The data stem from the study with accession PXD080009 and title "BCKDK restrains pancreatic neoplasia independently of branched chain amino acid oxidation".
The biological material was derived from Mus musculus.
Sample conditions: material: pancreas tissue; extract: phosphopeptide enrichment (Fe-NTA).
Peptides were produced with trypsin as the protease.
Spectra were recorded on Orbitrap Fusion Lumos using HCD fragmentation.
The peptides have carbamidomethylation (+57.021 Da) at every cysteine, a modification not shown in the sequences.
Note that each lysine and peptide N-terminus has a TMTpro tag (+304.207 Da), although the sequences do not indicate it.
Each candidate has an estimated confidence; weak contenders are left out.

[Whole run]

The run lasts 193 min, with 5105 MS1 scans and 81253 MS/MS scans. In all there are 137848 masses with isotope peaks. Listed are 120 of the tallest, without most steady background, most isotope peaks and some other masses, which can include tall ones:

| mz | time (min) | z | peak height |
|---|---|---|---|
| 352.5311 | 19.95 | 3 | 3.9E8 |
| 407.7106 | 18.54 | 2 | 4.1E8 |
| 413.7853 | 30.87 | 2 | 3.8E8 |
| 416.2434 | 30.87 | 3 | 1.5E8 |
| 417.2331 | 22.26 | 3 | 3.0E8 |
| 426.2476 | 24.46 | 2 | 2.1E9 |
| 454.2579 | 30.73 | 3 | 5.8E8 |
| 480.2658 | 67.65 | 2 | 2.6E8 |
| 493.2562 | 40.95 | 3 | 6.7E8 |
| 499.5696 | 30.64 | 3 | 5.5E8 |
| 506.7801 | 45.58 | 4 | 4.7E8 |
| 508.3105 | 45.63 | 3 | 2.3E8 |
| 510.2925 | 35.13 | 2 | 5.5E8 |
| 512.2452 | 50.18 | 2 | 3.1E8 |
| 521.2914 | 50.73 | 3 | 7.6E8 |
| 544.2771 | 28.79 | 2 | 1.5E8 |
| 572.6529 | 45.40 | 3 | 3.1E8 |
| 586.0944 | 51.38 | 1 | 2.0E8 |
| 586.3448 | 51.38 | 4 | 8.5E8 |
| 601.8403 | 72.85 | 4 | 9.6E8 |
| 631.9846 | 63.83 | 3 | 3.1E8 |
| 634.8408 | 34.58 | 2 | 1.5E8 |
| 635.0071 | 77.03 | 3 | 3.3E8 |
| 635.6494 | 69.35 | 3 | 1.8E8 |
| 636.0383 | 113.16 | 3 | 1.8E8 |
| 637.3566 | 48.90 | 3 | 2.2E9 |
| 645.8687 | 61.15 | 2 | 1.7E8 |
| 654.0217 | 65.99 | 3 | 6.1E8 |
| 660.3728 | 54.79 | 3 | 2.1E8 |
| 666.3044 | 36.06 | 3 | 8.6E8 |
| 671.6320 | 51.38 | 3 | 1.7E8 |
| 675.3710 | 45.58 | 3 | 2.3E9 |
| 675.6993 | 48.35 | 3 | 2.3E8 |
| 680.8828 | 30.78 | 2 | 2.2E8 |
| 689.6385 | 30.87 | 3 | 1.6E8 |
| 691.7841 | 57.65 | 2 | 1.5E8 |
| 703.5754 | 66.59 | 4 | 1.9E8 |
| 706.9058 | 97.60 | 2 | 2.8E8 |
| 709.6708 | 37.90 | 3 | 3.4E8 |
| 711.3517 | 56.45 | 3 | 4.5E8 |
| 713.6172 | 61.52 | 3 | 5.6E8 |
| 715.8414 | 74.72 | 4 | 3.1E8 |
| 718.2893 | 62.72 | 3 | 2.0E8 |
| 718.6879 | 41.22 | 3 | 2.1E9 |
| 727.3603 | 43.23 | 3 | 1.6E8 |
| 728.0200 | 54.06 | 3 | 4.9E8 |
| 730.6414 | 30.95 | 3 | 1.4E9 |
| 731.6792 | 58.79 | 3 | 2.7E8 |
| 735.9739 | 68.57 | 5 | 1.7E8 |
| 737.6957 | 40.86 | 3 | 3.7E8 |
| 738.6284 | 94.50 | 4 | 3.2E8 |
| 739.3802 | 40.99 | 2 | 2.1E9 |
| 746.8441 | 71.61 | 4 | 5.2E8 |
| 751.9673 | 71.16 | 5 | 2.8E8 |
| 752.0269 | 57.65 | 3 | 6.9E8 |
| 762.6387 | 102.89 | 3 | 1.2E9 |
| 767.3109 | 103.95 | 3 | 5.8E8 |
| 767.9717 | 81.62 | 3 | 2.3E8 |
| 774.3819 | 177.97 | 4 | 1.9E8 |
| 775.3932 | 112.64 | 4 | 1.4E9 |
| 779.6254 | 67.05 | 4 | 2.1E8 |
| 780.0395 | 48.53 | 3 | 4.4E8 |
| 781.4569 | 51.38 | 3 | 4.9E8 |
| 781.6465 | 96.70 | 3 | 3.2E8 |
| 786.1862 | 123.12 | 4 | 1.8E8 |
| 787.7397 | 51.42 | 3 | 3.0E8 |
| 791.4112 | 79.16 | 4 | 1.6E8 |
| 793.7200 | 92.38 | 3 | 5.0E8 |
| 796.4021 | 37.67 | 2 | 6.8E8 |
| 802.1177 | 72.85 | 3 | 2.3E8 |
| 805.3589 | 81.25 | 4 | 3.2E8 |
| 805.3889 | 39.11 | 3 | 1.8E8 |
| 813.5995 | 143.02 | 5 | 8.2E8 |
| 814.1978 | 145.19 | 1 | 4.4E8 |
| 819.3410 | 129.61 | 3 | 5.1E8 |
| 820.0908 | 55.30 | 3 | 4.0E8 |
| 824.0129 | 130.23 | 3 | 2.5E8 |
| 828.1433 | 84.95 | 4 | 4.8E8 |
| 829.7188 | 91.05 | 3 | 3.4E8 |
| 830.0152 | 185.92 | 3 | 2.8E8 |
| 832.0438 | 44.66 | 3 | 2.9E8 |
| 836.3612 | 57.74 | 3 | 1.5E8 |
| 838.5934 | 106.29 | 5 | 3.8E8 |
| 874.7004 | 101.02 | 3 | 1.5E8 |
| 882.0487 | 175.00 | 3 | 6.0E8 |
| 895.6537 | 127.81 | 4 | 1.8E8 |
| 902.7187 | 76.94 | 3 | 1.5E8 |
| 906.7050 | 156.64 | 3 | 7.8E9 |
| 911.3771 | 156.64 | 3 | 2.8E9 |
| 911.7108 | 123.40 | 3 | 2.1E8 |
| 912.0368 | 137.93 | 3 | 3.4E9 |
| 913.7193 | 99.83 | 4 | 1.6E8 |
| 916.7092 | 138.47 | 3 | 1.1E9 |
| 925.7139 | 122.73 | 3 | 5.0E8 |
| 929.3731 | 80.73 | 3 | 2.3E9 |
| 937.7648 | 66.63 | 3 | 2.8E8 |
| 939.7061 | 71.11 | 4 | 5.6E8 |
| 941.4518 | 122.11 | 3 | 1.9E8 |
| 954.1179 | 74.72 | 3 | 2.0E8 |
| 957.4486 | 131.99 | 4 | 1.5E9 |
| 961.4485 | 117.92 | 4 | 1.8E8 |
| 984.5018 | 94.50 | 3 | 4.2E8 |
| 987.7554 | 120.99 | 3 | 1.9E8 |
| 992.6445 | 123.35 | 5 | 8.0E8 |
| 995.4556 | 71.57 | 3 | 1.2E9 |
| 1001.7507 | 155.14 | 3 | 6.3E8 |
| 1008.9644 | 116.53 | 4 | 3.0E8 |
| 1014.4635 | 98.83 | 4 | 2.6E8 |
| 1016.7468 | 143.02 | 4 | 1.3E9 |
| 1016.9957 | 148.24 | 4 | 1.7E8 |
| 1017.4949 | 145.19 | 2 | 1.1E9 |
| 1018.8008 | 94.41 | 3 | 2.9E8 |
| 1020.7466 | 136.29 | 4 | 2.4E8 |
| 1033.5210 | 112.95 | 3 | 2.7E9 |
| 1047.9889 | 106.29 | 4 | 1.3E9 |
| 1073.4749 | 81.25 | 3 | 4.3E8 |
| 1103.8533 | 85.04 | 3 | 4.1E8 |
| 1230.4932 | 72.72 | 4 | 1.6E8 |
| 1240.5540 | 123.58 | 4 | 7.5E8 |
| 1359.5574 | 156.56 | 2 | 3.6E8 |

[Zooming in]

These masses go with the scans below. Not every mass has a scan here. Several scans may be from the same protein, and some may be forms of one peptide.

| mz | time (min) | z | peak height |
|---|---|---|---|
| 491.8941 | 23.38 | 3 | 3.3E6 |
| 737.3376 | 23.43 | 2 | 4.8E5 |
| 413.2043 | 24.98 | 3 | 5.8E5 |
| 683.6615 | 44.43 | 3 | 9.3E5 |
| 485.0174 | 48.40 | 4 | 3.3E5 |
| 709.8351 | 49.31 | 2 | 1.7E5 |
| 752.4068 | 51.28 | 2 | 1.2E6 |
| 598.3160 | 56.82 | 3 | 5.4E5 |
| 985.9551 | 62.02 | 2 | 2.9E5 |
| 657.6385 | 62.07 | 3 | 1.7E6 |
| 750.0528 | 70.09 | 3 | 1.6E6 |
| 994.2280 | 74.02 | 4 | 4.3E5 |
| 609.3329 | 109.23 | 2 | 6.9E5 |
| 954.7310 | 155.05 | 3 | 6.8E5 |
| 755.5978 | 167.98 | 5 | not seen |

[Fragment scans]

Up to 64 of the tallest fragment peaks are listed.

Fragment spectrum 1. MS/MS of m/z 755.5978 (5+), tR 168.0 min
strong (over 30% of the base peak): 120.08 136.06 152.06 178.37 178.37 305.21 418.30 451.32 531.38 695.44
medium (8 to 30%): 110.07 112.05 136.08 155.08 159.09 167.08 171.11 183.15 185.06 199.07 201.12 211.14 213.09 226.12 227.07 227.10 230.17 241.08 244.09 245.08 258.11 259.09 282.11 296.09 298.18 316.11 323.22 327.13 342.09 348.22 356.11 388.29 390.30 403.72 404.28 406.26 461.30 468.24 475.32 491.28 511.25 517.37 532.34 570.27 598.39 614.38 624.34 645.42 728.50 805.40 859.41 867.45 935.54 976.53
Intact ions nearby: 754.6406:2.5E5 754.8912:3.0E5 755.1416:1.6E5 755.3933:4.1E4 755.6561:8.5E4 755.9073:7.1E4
Annotation: y(1) = 451.32, y(2) = 598.39, y(3) = 695.44, y(3)²⁺ = 348.22, b(1) = 404.28, b(2) = 517.37, b(3) = 645.42, b(6) = 976.53, int SLP = 298.18, int PLTEE = 570.27, Imm-F = 120.08, intact tag = 305.21
Best hit: VLQESDVS(ph)PSSSTTSLPISPLTEEPLPFK
How sure: 0.70
Could also be: VLQESDVSPSSSTTSLPIS(ph)PLTEEPLPFK, 0.05
The site of the modification is ambiguous.
Protein: Serine-rich coiled-coil domain-containing protein 1 (Ccser1, Q8C0C4), if the peptide is right

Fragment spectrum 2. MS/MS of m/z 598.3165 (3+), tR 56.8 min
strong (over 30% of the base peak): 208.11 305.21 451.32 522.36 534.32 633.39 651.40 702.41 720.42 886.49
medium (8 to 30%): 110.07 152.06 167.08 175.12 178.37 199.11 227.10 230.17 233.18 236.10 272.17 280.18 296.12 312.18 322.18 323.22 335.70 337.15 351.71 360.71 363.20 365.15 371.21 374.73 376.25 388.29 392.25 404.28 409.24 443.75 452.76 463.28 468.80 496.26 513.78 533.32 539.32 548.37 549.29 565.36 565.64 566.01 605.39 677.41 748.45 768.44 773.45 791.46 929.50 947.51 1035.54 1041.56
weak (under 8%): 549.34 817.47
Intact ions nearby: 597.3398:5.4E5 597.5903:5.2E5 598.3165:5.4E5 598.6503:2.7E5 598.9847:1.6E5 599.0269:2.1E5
Annotation: y(1) = 451.32, y(2) = 522.36, y(3) = 651.40, y(4) = 748.45, y(4)²⁺ = 374.73, b(1) = 392.25, b(2) = 463.28, b(3) = 534.32, b(4) = 633.39, b(5) = 720.42, b(6) = 791.46, y(5)-H3PO4 = 817.47, y(5)-H3PO4²⁺ = 409.24, y(6)-H3PO4²⁺ = 452.76, b(5)-H2O = 702.41, b(6)-H2O = 773.45, b(8)-H3PO4 = 947.51, a(4) = 605.39, int PE-CO = 199.11, int PE = 227.10, intact tag = 305.21
Best hit: SAAVSASS(ph)PEAK
How sure: 0.98
Protein: DNA mismatch repair protein Msh6 (Msh6, P54276)

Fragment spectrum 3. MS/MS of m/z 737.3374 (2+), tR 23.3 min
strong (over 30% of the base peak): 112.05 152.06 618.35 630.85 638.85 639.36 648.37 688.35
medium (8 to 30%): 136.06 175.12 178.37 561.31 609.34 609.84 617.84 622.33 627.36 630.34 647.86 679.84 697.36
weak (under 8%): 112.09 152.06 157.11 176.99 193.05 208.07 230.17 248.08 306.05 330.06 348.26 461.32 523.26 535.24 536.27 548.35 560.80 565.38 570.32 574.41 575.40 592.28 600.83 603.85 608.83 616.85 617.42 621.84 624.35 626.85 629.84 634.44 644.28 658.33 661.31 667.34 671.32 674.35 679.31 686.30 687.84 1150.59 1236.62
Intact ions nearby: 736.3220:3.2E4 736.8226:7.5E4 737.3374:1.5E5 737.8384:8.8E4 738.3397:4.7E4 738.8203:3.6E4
Annotation: y(1) = 175.12, y(4) = 523.26, b(1) = 461.32, b(2) = 617.42, y(1)-H2O = 157.11, y(5)-H3PO4 = 592.28, prec-H3PO4²⁺ = 688.35, Imm-R-NH3 = 112.09
Best hit: RRS(ph)S(ph)ANYR
How sure: 0.90
Protein: Troponin I, cardiac muscle (Tnni3, P48787)

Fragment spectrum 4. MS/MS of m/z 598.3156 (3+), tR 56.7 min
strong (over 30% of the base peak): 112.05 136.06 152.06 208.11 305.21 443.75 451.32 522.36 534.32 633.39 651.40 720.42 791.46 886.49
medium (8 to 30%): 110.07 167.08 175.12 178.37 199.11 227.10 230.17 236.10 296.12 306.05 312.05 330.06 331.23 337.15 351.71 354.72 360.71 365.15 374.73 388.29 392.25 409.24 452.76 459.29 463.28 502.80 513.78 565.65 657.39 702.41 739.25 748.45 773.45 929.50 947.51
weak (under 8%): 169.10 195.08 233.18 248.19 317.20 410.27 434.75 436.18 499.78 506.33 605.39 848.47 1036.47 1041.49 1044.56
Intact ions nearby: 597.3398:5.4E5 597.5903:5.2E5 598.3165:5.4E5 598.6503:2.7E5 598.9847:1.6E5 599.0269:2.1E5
Same precursor as scan 2 and at about the same time. Shared peaks include that scan's b(4), b(5), b(6), y(1), y(2), y(3), y(4) and y(4)²⁺.
Annotation: y(1) = 451.32, y(2) = 522.36, y(3) = 651.40, y(4) = 748.45, y(4)²⁺ = 374.73, b(1) = 392.25, b(2) = 463.28, b(3) = 534.32, b(4) = 633.39, b(5) = 720.42, b(6) = 791.46, y(3)-H2O²⁺ = 317.20, y(5)-H3PO4²⁺ = 409.24, y(6)-H3PO4²⁺ = 452.76, b(5)-H2O = 702.41, b(6)-H2O = 773.45, b(8)-H3PO4 = 947.51, b(9)-H3PO4 = 1044.56, a(3) = 506.33, a(4) = 605.39, int PE-CO = 199.11, int PE = 227.10, intact tag = 305.21
Best hit: SAAVSASS(ph)PEAK
How sure: 0.98
Protein: DNA mismatch repair protein Msh6 (Msh6, P54276)

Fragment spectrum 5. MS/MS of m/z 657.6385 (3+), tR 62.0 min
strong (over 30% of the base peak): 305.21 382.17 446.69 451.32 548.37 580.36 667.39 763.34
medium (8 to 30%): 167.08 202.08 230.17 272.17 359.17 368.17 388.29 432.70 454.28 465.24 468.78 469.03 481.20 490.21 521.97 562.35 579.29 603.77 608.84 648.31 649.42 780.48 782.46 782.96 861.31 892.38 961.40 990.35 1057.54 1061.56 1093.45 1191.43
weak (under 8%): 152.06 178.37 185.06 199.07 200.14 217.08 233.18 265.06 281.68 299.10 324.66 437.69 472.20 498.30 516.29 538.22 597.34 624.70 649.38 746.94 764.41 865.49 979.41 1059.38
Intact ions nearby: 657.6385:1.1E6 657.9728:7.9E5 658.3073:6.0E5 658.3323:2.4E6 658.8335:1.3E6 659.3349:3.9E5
Annotation: y(1) = 451.32, y(2) = 580.36, y(3) = 667.39, y(4) = 780.48, b(1) = 465.24, b(2) = 579.29, b(4) = 861.31, b(5) = 990.35, b(7) = 1191.43, y(2)-H2O = 562.35, y(2)-H2O²⁺ = 281.68, y(3)-H2O = 649.38, b(3)-H3PO4 = 648.31, b(4)-H3PO4 = 763.34, b(5)-H3PO4 = 892.38, b(6)-H3PO4 = 979.41, b(6)-H2O = 1059.38, b(7)-H3PO4 = 1093.45, int ES-H2O = 199.07, int SN = 202.08, int ES = 217.08, intact tag = 305.21
Best hit: CNS(ph)DESNLSEK
How sure: 0.99
Protein: B-cell lymphoma/leukemia 10 (Bcl10, Q9Z0H7)

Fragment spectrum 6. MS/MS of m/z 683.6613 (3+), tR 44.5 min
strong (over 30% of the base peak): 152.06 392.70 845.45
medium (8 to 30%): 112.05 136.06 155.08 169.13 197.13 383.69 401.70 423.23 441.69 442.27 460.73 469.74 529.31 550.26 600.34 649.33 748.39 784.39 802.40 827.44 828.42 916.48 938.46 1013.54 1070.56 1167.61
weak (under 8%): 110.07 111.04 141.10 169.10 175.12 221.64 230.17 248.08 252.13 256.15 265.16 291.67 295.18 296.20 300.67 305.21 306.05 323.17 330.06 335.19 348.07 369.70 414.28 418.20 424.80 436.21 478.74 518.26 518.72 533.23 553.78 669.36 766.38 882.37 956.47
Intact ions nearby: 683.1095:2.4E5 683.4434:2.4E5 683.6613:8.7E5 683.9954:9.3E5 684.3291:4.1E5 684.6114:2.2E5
Annotation: y(1) = 175.12, y(4) = 436.21, y(5) = 550.26, y(6) = 649.33, y(7) = 748.39, y(8) = 845.45, y(8)²⁺ = 423.23, y(9) = 916.48, y(10) = 1013.54, y(11) = 1070.56, y(12) = 1167.61, b(1) = 442.27, b(1)²⁺ = 221.64, b(2) = 529.31, b(2)²⁺ = 265.16, b(3) = 600.34, b(3)²⁺ = 300.67, b(5) = 882.37, b(5)²⁺ = 441.69, b(7)²⁺ = 518.72, y(4)-H2O = 418.20, y(5)-NH3 = 533.23, y(8)-H2O = 827.44, y(8)-NH3 = 828.42, b(2)-H2O²⁺ = 256.15, b(3)-H2O²⁺ = 291.67, b(4)-H3PO4 = 669.36, b(4)-H3PO4²⁺ = 335.19, b(5)-H3PO4 = 784.39, b(5)-H3PO4²⁺ = 392.70, b(7)-H3PO4 = 938.46, b(7)-H3PO4²⁺ = 469.74, b(8)-H3PO4²⁺ = 518.26, b(9)-H3PO4²⁺ = 553.78, a(1) = 414.28, int PA-CO = 141.10, int PG = 155.08, int PA = 169.10, int PV-CO = 169.13, int PV = 197.13, int PGP = 252.13, int PVV = 296.20, int PGPA = 323.17, Imm-H = 110.07, intact tag = 305.21
Best hit: HSAS(ph)DPGPAPVVNSSSR
How sure: 0.99
Protein: Transport and Golgi organization protein 1 homolog (Mia3, Q8BI84)

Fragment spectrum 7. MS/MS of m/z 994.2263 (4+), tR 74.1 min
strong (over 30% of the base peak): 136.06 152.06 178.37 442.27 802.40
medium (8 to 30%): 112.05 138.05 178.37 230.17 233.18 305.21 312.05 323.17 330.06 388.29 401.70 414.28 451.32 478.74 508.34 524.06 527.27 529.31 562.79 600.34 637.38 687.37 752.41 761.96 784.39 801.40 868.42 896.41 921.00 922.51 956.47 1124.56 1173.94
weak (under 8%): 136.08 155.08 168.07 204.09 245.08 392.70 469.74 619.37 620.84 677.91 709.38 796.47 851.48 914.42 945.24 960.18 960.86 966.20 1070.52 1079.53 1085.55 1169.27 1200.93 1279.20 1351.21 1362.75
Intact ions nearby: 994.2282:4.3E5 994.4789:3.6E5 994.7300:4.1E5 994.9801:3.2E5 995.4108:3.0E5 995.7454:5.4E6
Annotation: y(1) = 451.32, y(2) = 508.34, y(3) = 637.38, y(4) = 752.41, y(5) = 851.48, y(6) = 922.51, y(7)²⁺ = 677.91, y(9)²⁺ = 761.96, b(1) = 442.27, b(2) = 529.31, b(3) = 600.34, b(4) = 687.37, b(5) = 802.40, b(5)²⁺ = 401.70, b(7) = 956.47, b(7)²⁺ = 478.74, b(8)²⁺ = 527.27, b(9) = 1124.56, b(9)²⁺ = 562.79, y(3)-H2O = 619.37, y(10)-H3PO4²⁺ = 796.47, b(5)-H2O = 784.39, b(5)-H2O²⁺ = 392.70, b(7)-H2O²⁺ = 469.74, a(1) = 414.28, int PG = 155.08, int DE = 245.08, int PGPA = 323.17, intact tag = 305.21
Best hit: HSASDPGPAPVVNSS(ph)SRSS(ph)S(ph)PAKAVDEGK
How sure: 0.15
Could also be: HSASDPGPAPVVNSSS(ph)RSS(ph)S(ph)PAKAVDEGK, 0.10; HSASDPGPAPVVNSSSRS(ph)S(ph)S(ph)PAKAVDEGK, 0.10; HSASDPGPAPVVNS(ph)SSRSS(ph)S(ph)PAKAVDEGK, 0.10
The site of the modification is ambiguous.
Protein: Transport and Golgi organization protein 1 homolog (Mia3, Q8BI84), if the peptide is right

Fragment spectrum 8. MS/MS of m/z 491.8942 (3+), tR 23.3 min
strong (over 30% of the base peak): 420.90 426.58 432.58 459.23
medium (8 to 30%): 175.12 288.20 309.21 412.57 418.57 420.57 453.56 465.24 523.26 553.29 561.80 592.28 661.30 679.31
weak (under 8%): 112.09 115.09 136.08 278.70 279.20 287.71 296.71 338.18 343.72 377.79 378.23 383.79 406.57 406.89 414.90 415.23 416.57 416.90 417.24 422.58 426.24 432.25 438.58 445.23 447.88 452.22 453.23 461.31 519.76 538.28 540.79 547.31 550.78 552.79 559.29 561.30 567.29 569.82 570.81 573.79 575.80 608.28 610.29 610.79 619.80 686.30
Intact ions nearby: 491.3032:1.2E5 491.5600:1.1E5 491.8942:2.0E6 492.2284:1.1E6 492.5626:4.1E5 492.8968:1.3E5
The same neutral mass as scan 3, at another charge and at about the same time. Recurring here: that scan's b(1), y(1) and y(4).
Annotation: y(1) = 175.12, y(2) = 338.18, y(3) = 452.22, y(4) = 523.26, b(1) = 461.31, b(2)²⁺ = 309.21, y(5)-H3PO4 = 592.28, b(3)-H3PO4²⁺ = 343.72, b(6)-H3PO4²⁺ = 519.76, prec-H3PO4³⁺ = 459.23, Imm-R-NH3 = 112.09, Imm-Y = 136.08
Best hit: RRS(ph)S(ph)ANYR
How sure: 0.99
Protein: Troponin I, cardiac muscle (Tnni3, P48787)

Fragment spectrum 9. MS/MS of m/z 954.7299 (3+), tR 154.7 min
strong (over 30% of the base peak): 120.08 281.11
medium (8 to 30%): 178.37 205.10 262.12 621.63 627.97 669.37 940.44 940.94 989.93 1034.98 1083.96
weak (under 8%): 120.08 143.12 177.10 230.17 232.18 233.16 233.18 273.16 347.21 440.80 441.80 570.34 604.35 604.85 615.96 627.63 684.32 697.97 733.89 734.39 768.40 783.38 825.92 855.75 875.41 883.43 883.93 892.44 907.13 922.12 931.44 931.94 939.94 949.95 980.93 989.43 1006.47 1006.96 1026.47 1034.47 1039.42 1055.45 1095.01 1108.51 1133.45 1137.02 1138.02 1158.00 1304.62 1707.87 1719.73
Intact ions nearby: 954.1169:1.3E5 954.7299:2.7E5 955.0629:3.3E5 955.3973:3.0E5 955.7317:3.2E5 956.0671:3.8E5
Annotation: no assignments
Best hit: no confident match

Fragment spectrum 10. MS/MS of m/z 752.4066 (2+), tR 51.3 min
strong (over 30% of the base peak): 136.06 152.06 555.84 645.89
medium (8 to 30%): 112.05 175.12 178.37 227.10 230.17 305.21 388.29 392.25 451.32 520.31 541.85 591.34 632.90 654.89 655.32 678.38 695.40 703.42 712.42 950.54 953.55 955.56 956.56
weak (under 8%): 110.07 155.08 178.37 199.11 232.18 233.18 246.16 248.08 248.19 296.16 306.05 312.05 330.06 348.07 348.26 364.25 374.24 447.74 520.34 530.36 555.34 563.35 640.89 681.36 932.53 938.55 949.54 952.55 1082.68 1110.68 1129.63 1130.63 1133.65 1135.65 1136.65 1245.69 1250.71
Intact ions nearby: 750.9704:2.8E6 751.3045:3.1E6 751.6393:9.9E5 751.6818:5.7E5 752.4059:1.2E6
Annotation: b(1) = 392.25, b(2) = 520.31, b(3) = 591.34, b(4) = 678.38, b(5) = 1110.68, b(5)²⁺ = 555.84, y(2)-H3PO4 = 199.11, y(3)-H3PO4 = 296.16, b(7)-H3PO4²⁺ = 645.89, a(1) = 364.25, a(3) = 563.35, a(5) = 1082.68, prec-H3PO4²⁺ = 703.42, intact tag = 305.21
Best hit: SQASKPT(ph)P
How sure: 0.99
Protein: Transport and Golgi organization protein 1 homolog (Mia3, Q8BI84)

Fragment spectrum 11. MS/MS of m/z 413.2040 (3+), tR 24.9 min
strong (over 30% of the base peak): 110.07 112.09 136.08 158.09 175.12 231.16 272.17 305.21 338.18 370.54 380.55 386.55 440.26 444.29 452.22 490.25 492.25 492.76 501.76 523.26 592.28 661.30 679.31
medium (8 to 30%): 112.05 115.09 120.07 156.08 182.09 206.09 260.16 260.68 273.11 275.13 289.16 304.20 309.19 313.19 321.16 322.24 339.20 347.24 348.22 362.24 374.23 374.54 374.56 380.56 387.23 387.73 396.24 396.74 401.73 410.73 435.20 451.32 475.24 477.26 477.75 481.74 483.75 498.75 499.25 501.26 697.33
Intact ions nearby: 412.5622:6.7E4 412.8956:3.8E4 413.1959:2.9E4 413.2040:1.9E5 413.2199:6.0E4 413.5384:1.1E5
Relative to scan 8, this peptide measures about 236.07 Da lighter. The peaks in common include scan 8's y(1), y(2), y(3) and y(4).
Annotation: y(1) = 175.12, y(2) = 338.18, y(3) = 452.22, y(4) = 523.26, b(1)²⁺ = 231.16, y(1)-NH3 = 158.09, y(2)-NH3 = 321.16, y(3)-NH3 = 435.20, y(5)-H3PO4 = 592.28, y(6)-H3PO4 = 679.31, b(3)-H3PO4²⁺ = 309.19, b(5)-H3PO4²⁺ = 401.73, prec-H3PO4³⁺ = 380.55, Imm-R-NH3 = 112.09, Imm-Y = 136.08, intact tag = 305.21
Best hit: RSS(ph)ANYR
How sure: 0.70
Could also be: RS(ph)SANYR, 0.25
The site of the modification is ambiguous.
Protein: Troponin I, cardiac muscle (Tnni3, P48787)

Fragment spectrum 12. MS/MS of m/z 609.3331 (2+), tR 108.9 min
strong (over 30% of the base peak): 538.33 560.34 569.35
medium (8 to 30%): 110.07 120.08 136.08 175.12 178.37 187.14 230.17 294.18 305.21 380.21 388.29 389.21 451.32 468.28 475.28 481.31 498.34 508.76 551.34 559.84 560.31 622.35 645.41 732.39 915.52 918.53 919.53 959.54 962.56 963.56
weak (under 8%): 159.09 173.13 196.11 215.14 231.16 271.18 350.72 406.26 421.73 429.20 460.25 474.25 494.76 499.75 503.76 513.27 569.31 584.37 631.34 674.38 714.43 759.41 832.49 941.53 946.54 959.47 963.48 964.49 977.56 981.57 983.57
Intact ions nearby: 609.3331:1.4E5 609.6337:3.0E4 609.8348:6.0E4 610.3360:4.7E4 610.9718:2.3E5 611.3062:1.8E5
Annotation: y(1) = 175.12, y(4) = 498.34, y(5) = 645.41, b(1) = 406.26, y(2)-NH3 = 271.18, y(4)-NH3 = 481.31, y(6)-H3PO4 = 714.43, b(2)-H3PO4 = 475.28, b(3)-H3PO4 = 622.35, b(5)-H3PO4 = 832.49, prec-H3PO4²⁺ = 560.34, Imm-F = 120.08, intact tag = 305.21
Best hit: TS(ph)FPLIR
How sure: 0.99
Protein: SUN domain-containing ossification factor (Suco, Q8C341)

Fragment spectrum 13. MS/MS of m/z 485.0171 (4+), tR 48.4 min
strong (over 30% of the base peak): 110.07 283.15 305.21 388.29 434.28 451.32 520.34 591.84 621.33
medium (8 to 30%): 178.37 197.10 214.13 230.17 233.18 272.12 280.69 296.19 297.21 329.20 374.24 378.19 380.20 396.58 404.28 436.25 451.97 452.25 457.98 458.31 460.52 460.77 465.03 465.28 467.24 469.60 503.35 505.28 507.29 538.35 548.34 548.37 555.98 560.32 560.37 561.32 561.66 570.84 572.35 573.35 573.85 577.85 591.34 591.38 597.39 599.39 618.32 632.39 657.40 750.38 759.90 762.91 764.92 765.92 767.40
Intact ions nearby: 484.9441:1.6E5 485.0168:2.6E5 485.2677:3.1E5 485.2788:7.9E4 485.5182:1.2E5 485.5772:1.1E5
Annotation: y(1) = 451.32, y(2) = 618.32, y(3)²⁺ = 378.19, b(1) = 436.25, b(2) = 507.29, b(3) = 621.33, b(4) = 750.38, b(5)²⁺ = 591.84, y(2)-H3PO4 = 520.34, y(3)-H3PO4 = 657.40, y(3)-H3PO4²⁺ = 329.20, prec-H3PO4⁴⁺ = 460.52, Imm-H = 110.07, intact tag = 305.21, prec-H3PO4⁴⁺ M+1 = 460.77
Best hit: MANEKHS(ph)K
How sure: 0.99
Protein: Stress-associated endoplasmic reticulum protein 1 (Serp1, Q9Z1W5) (or a close relative)

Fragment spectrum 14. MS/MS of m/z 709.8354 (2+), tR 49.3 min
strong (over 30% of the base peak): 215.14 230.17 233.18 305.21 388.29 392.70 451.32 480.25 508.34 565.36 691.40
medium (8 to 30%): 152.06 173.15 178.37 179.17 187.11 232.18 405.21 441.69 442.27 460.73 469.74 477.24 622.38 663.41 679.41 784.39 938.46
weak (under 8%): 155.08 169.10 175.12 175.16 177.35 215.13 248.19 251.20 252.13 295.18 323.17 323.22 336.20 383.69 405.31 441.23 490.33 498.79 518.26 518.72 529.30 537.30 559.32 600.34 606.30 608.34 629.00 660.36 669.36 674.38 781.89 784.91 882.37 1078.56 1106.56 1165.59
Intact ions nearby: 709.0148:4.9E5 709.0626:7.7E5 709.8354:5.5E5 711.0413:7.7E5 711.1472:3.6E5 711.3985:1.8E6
Relative to scan 6, the neutral mass is about 630.31 Da lighter. Recurring here: scan 6's b(1), b(2), b(3), b(5), b(5)²⁺ and b(7)²⁺. Moved by the same mass: scan 6's y(8) to 215.14 (y(2) here), y(12) to 537.30 (y(6) here).
Annotation: y(2) = 215.14, y(6) = 537.30, b(1) = 442.27, b(2) = 529.30, b(3) = 600.34, b(5) = 882.37, b(5)²⁺ = 441.69, b(7)²⁺ = 518.72, b(4)-H3PO4 = 669.36, b(5)-H3PO4 = 784.39, b(5)-H3PO4²⁺ = 392.70, b(6)-H3PO4²⁺ = 441.23, b(7)-H3PO4 = 938.46, b(7)-H3PO4²⁺ = 469.74, b(8)-H3PO4²⁺ = 518.26, b(9)-H3PO4 = 1106.56, int PGP = 252.13, int PGPA = 323.17, intact tag = 305.21
Best hit: HSAS(ph)DPGPAPV
How sure: 0.99
Protein: Transport and Golgi organization protein 1 homolog (Mia3, Q8BI84)

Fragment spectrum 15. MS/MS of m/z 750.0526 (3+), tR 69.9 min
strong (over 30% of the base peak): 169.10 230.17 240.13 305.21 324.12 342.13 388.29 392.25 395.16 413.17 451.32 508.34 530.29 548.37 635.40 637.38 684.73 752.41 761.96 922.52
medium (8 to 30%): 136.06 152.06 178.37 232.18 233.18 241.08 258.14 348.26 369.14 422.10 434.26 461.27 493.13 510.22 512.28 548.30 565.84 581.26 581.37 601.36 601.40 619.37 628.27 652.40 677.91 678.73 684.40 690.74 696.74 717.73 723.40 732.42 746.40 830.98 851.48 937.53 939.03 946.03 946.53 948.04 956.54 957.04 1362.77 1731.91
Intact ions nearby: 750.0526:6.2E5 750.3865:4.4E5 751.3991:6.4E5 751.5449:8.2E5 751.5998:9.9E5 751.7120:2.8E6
Annotation: y(1) = 451.32, y(2) = 508.34, y(3) = 637.38, y(4) = 752.41, y(5) = 851.48, y(6) = 922.52, y(7)²⁺ = 677.91, y(9)²⁺ = 761.96, b(1) = 392.25, y(3)-H2O = 619.37, b(2)-H3PO4 = 461.27, b(3)-H3PO4 = 628.27, int PAK = 601.40, intact tag = 305.21
Best hit: SS(ph)S(ph)PAKAVDEGK
How sure: 0.98
Protein: Transport and Golgi organization protein 1 homolog (Mia3, Q8BI84)

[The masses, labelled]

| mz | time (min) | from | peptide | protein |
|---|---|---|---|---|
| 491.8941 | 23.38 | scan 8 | RRS(ph)S(ph)ANYR | Tnni3 |
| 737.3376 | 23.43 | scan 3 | RRS(ph)S(ph)ANYR | Tnni3 |
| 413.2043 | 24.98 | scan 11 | RSS(ph)ANYR (site uncertain) | Tnni3 |
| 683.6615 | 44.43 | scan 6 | HSAS(ph)DPGPAPVVNSSSR | Mia3 |
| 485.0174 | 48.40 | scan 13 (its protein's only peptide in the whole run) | MANEKHS(ph)K | Serp1 (or a close relative) (rests on one peptide) |
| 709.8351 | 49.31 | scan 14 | HSAS(ph)DPGPAPV | Mia3 |
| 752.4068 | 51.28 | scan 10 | SQASKPT(ph)P | Mia3 |
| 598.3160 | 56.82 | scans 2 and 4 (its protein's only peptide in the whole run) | SAAVSASS(ph)PEAK | Msh6 (rests on one peptide) |
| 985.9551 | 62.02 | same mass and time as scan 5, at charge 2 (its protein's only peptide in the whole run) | CNS(ph)DESNLSEK | Bcl10 (rests on one peptide) |
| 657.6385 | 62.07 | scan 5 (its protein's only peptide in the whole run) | CNS(ph)DESNLSEK | Bcl10 (rests on one peptide) |
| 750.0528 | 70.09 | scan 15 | SS(ph)S(ph)PAKAVDEGK | Mia3 |
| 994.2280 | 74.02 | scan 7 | HSASDPGPAPVVNSS(ph)SRSS(ph)S(ph)PAKAVDEGK (only a guess) | Mia3, if the peptide is right |
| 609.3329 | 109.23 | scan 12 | TS(ph)FPLIR | Suco |
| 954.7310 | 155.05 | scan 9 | no label | - |
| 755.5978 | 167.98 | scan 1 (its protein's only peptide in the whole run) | VLQESDVS(ph)PSSSTTSLPISPLTEEPLPFK (uncertain) | Ccser1, if the peptide is right (rests on one peptide) |

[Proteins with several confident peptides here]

- Scans 3, 8 and 11: 2 peptides of Troponin I, cardiac muscle (Tnni3, P48787). These scans cover residues 21-28 of its 211 residues.
- Scans 6, 10, 14 and 15: 4 peptides of Transport and Golgi organization protein 1 homolog (Mia3, Q8BI84). These scans cover residues 1751-1779 and 1923-1930 of its 1930 residues. Scan 7 may belong here too.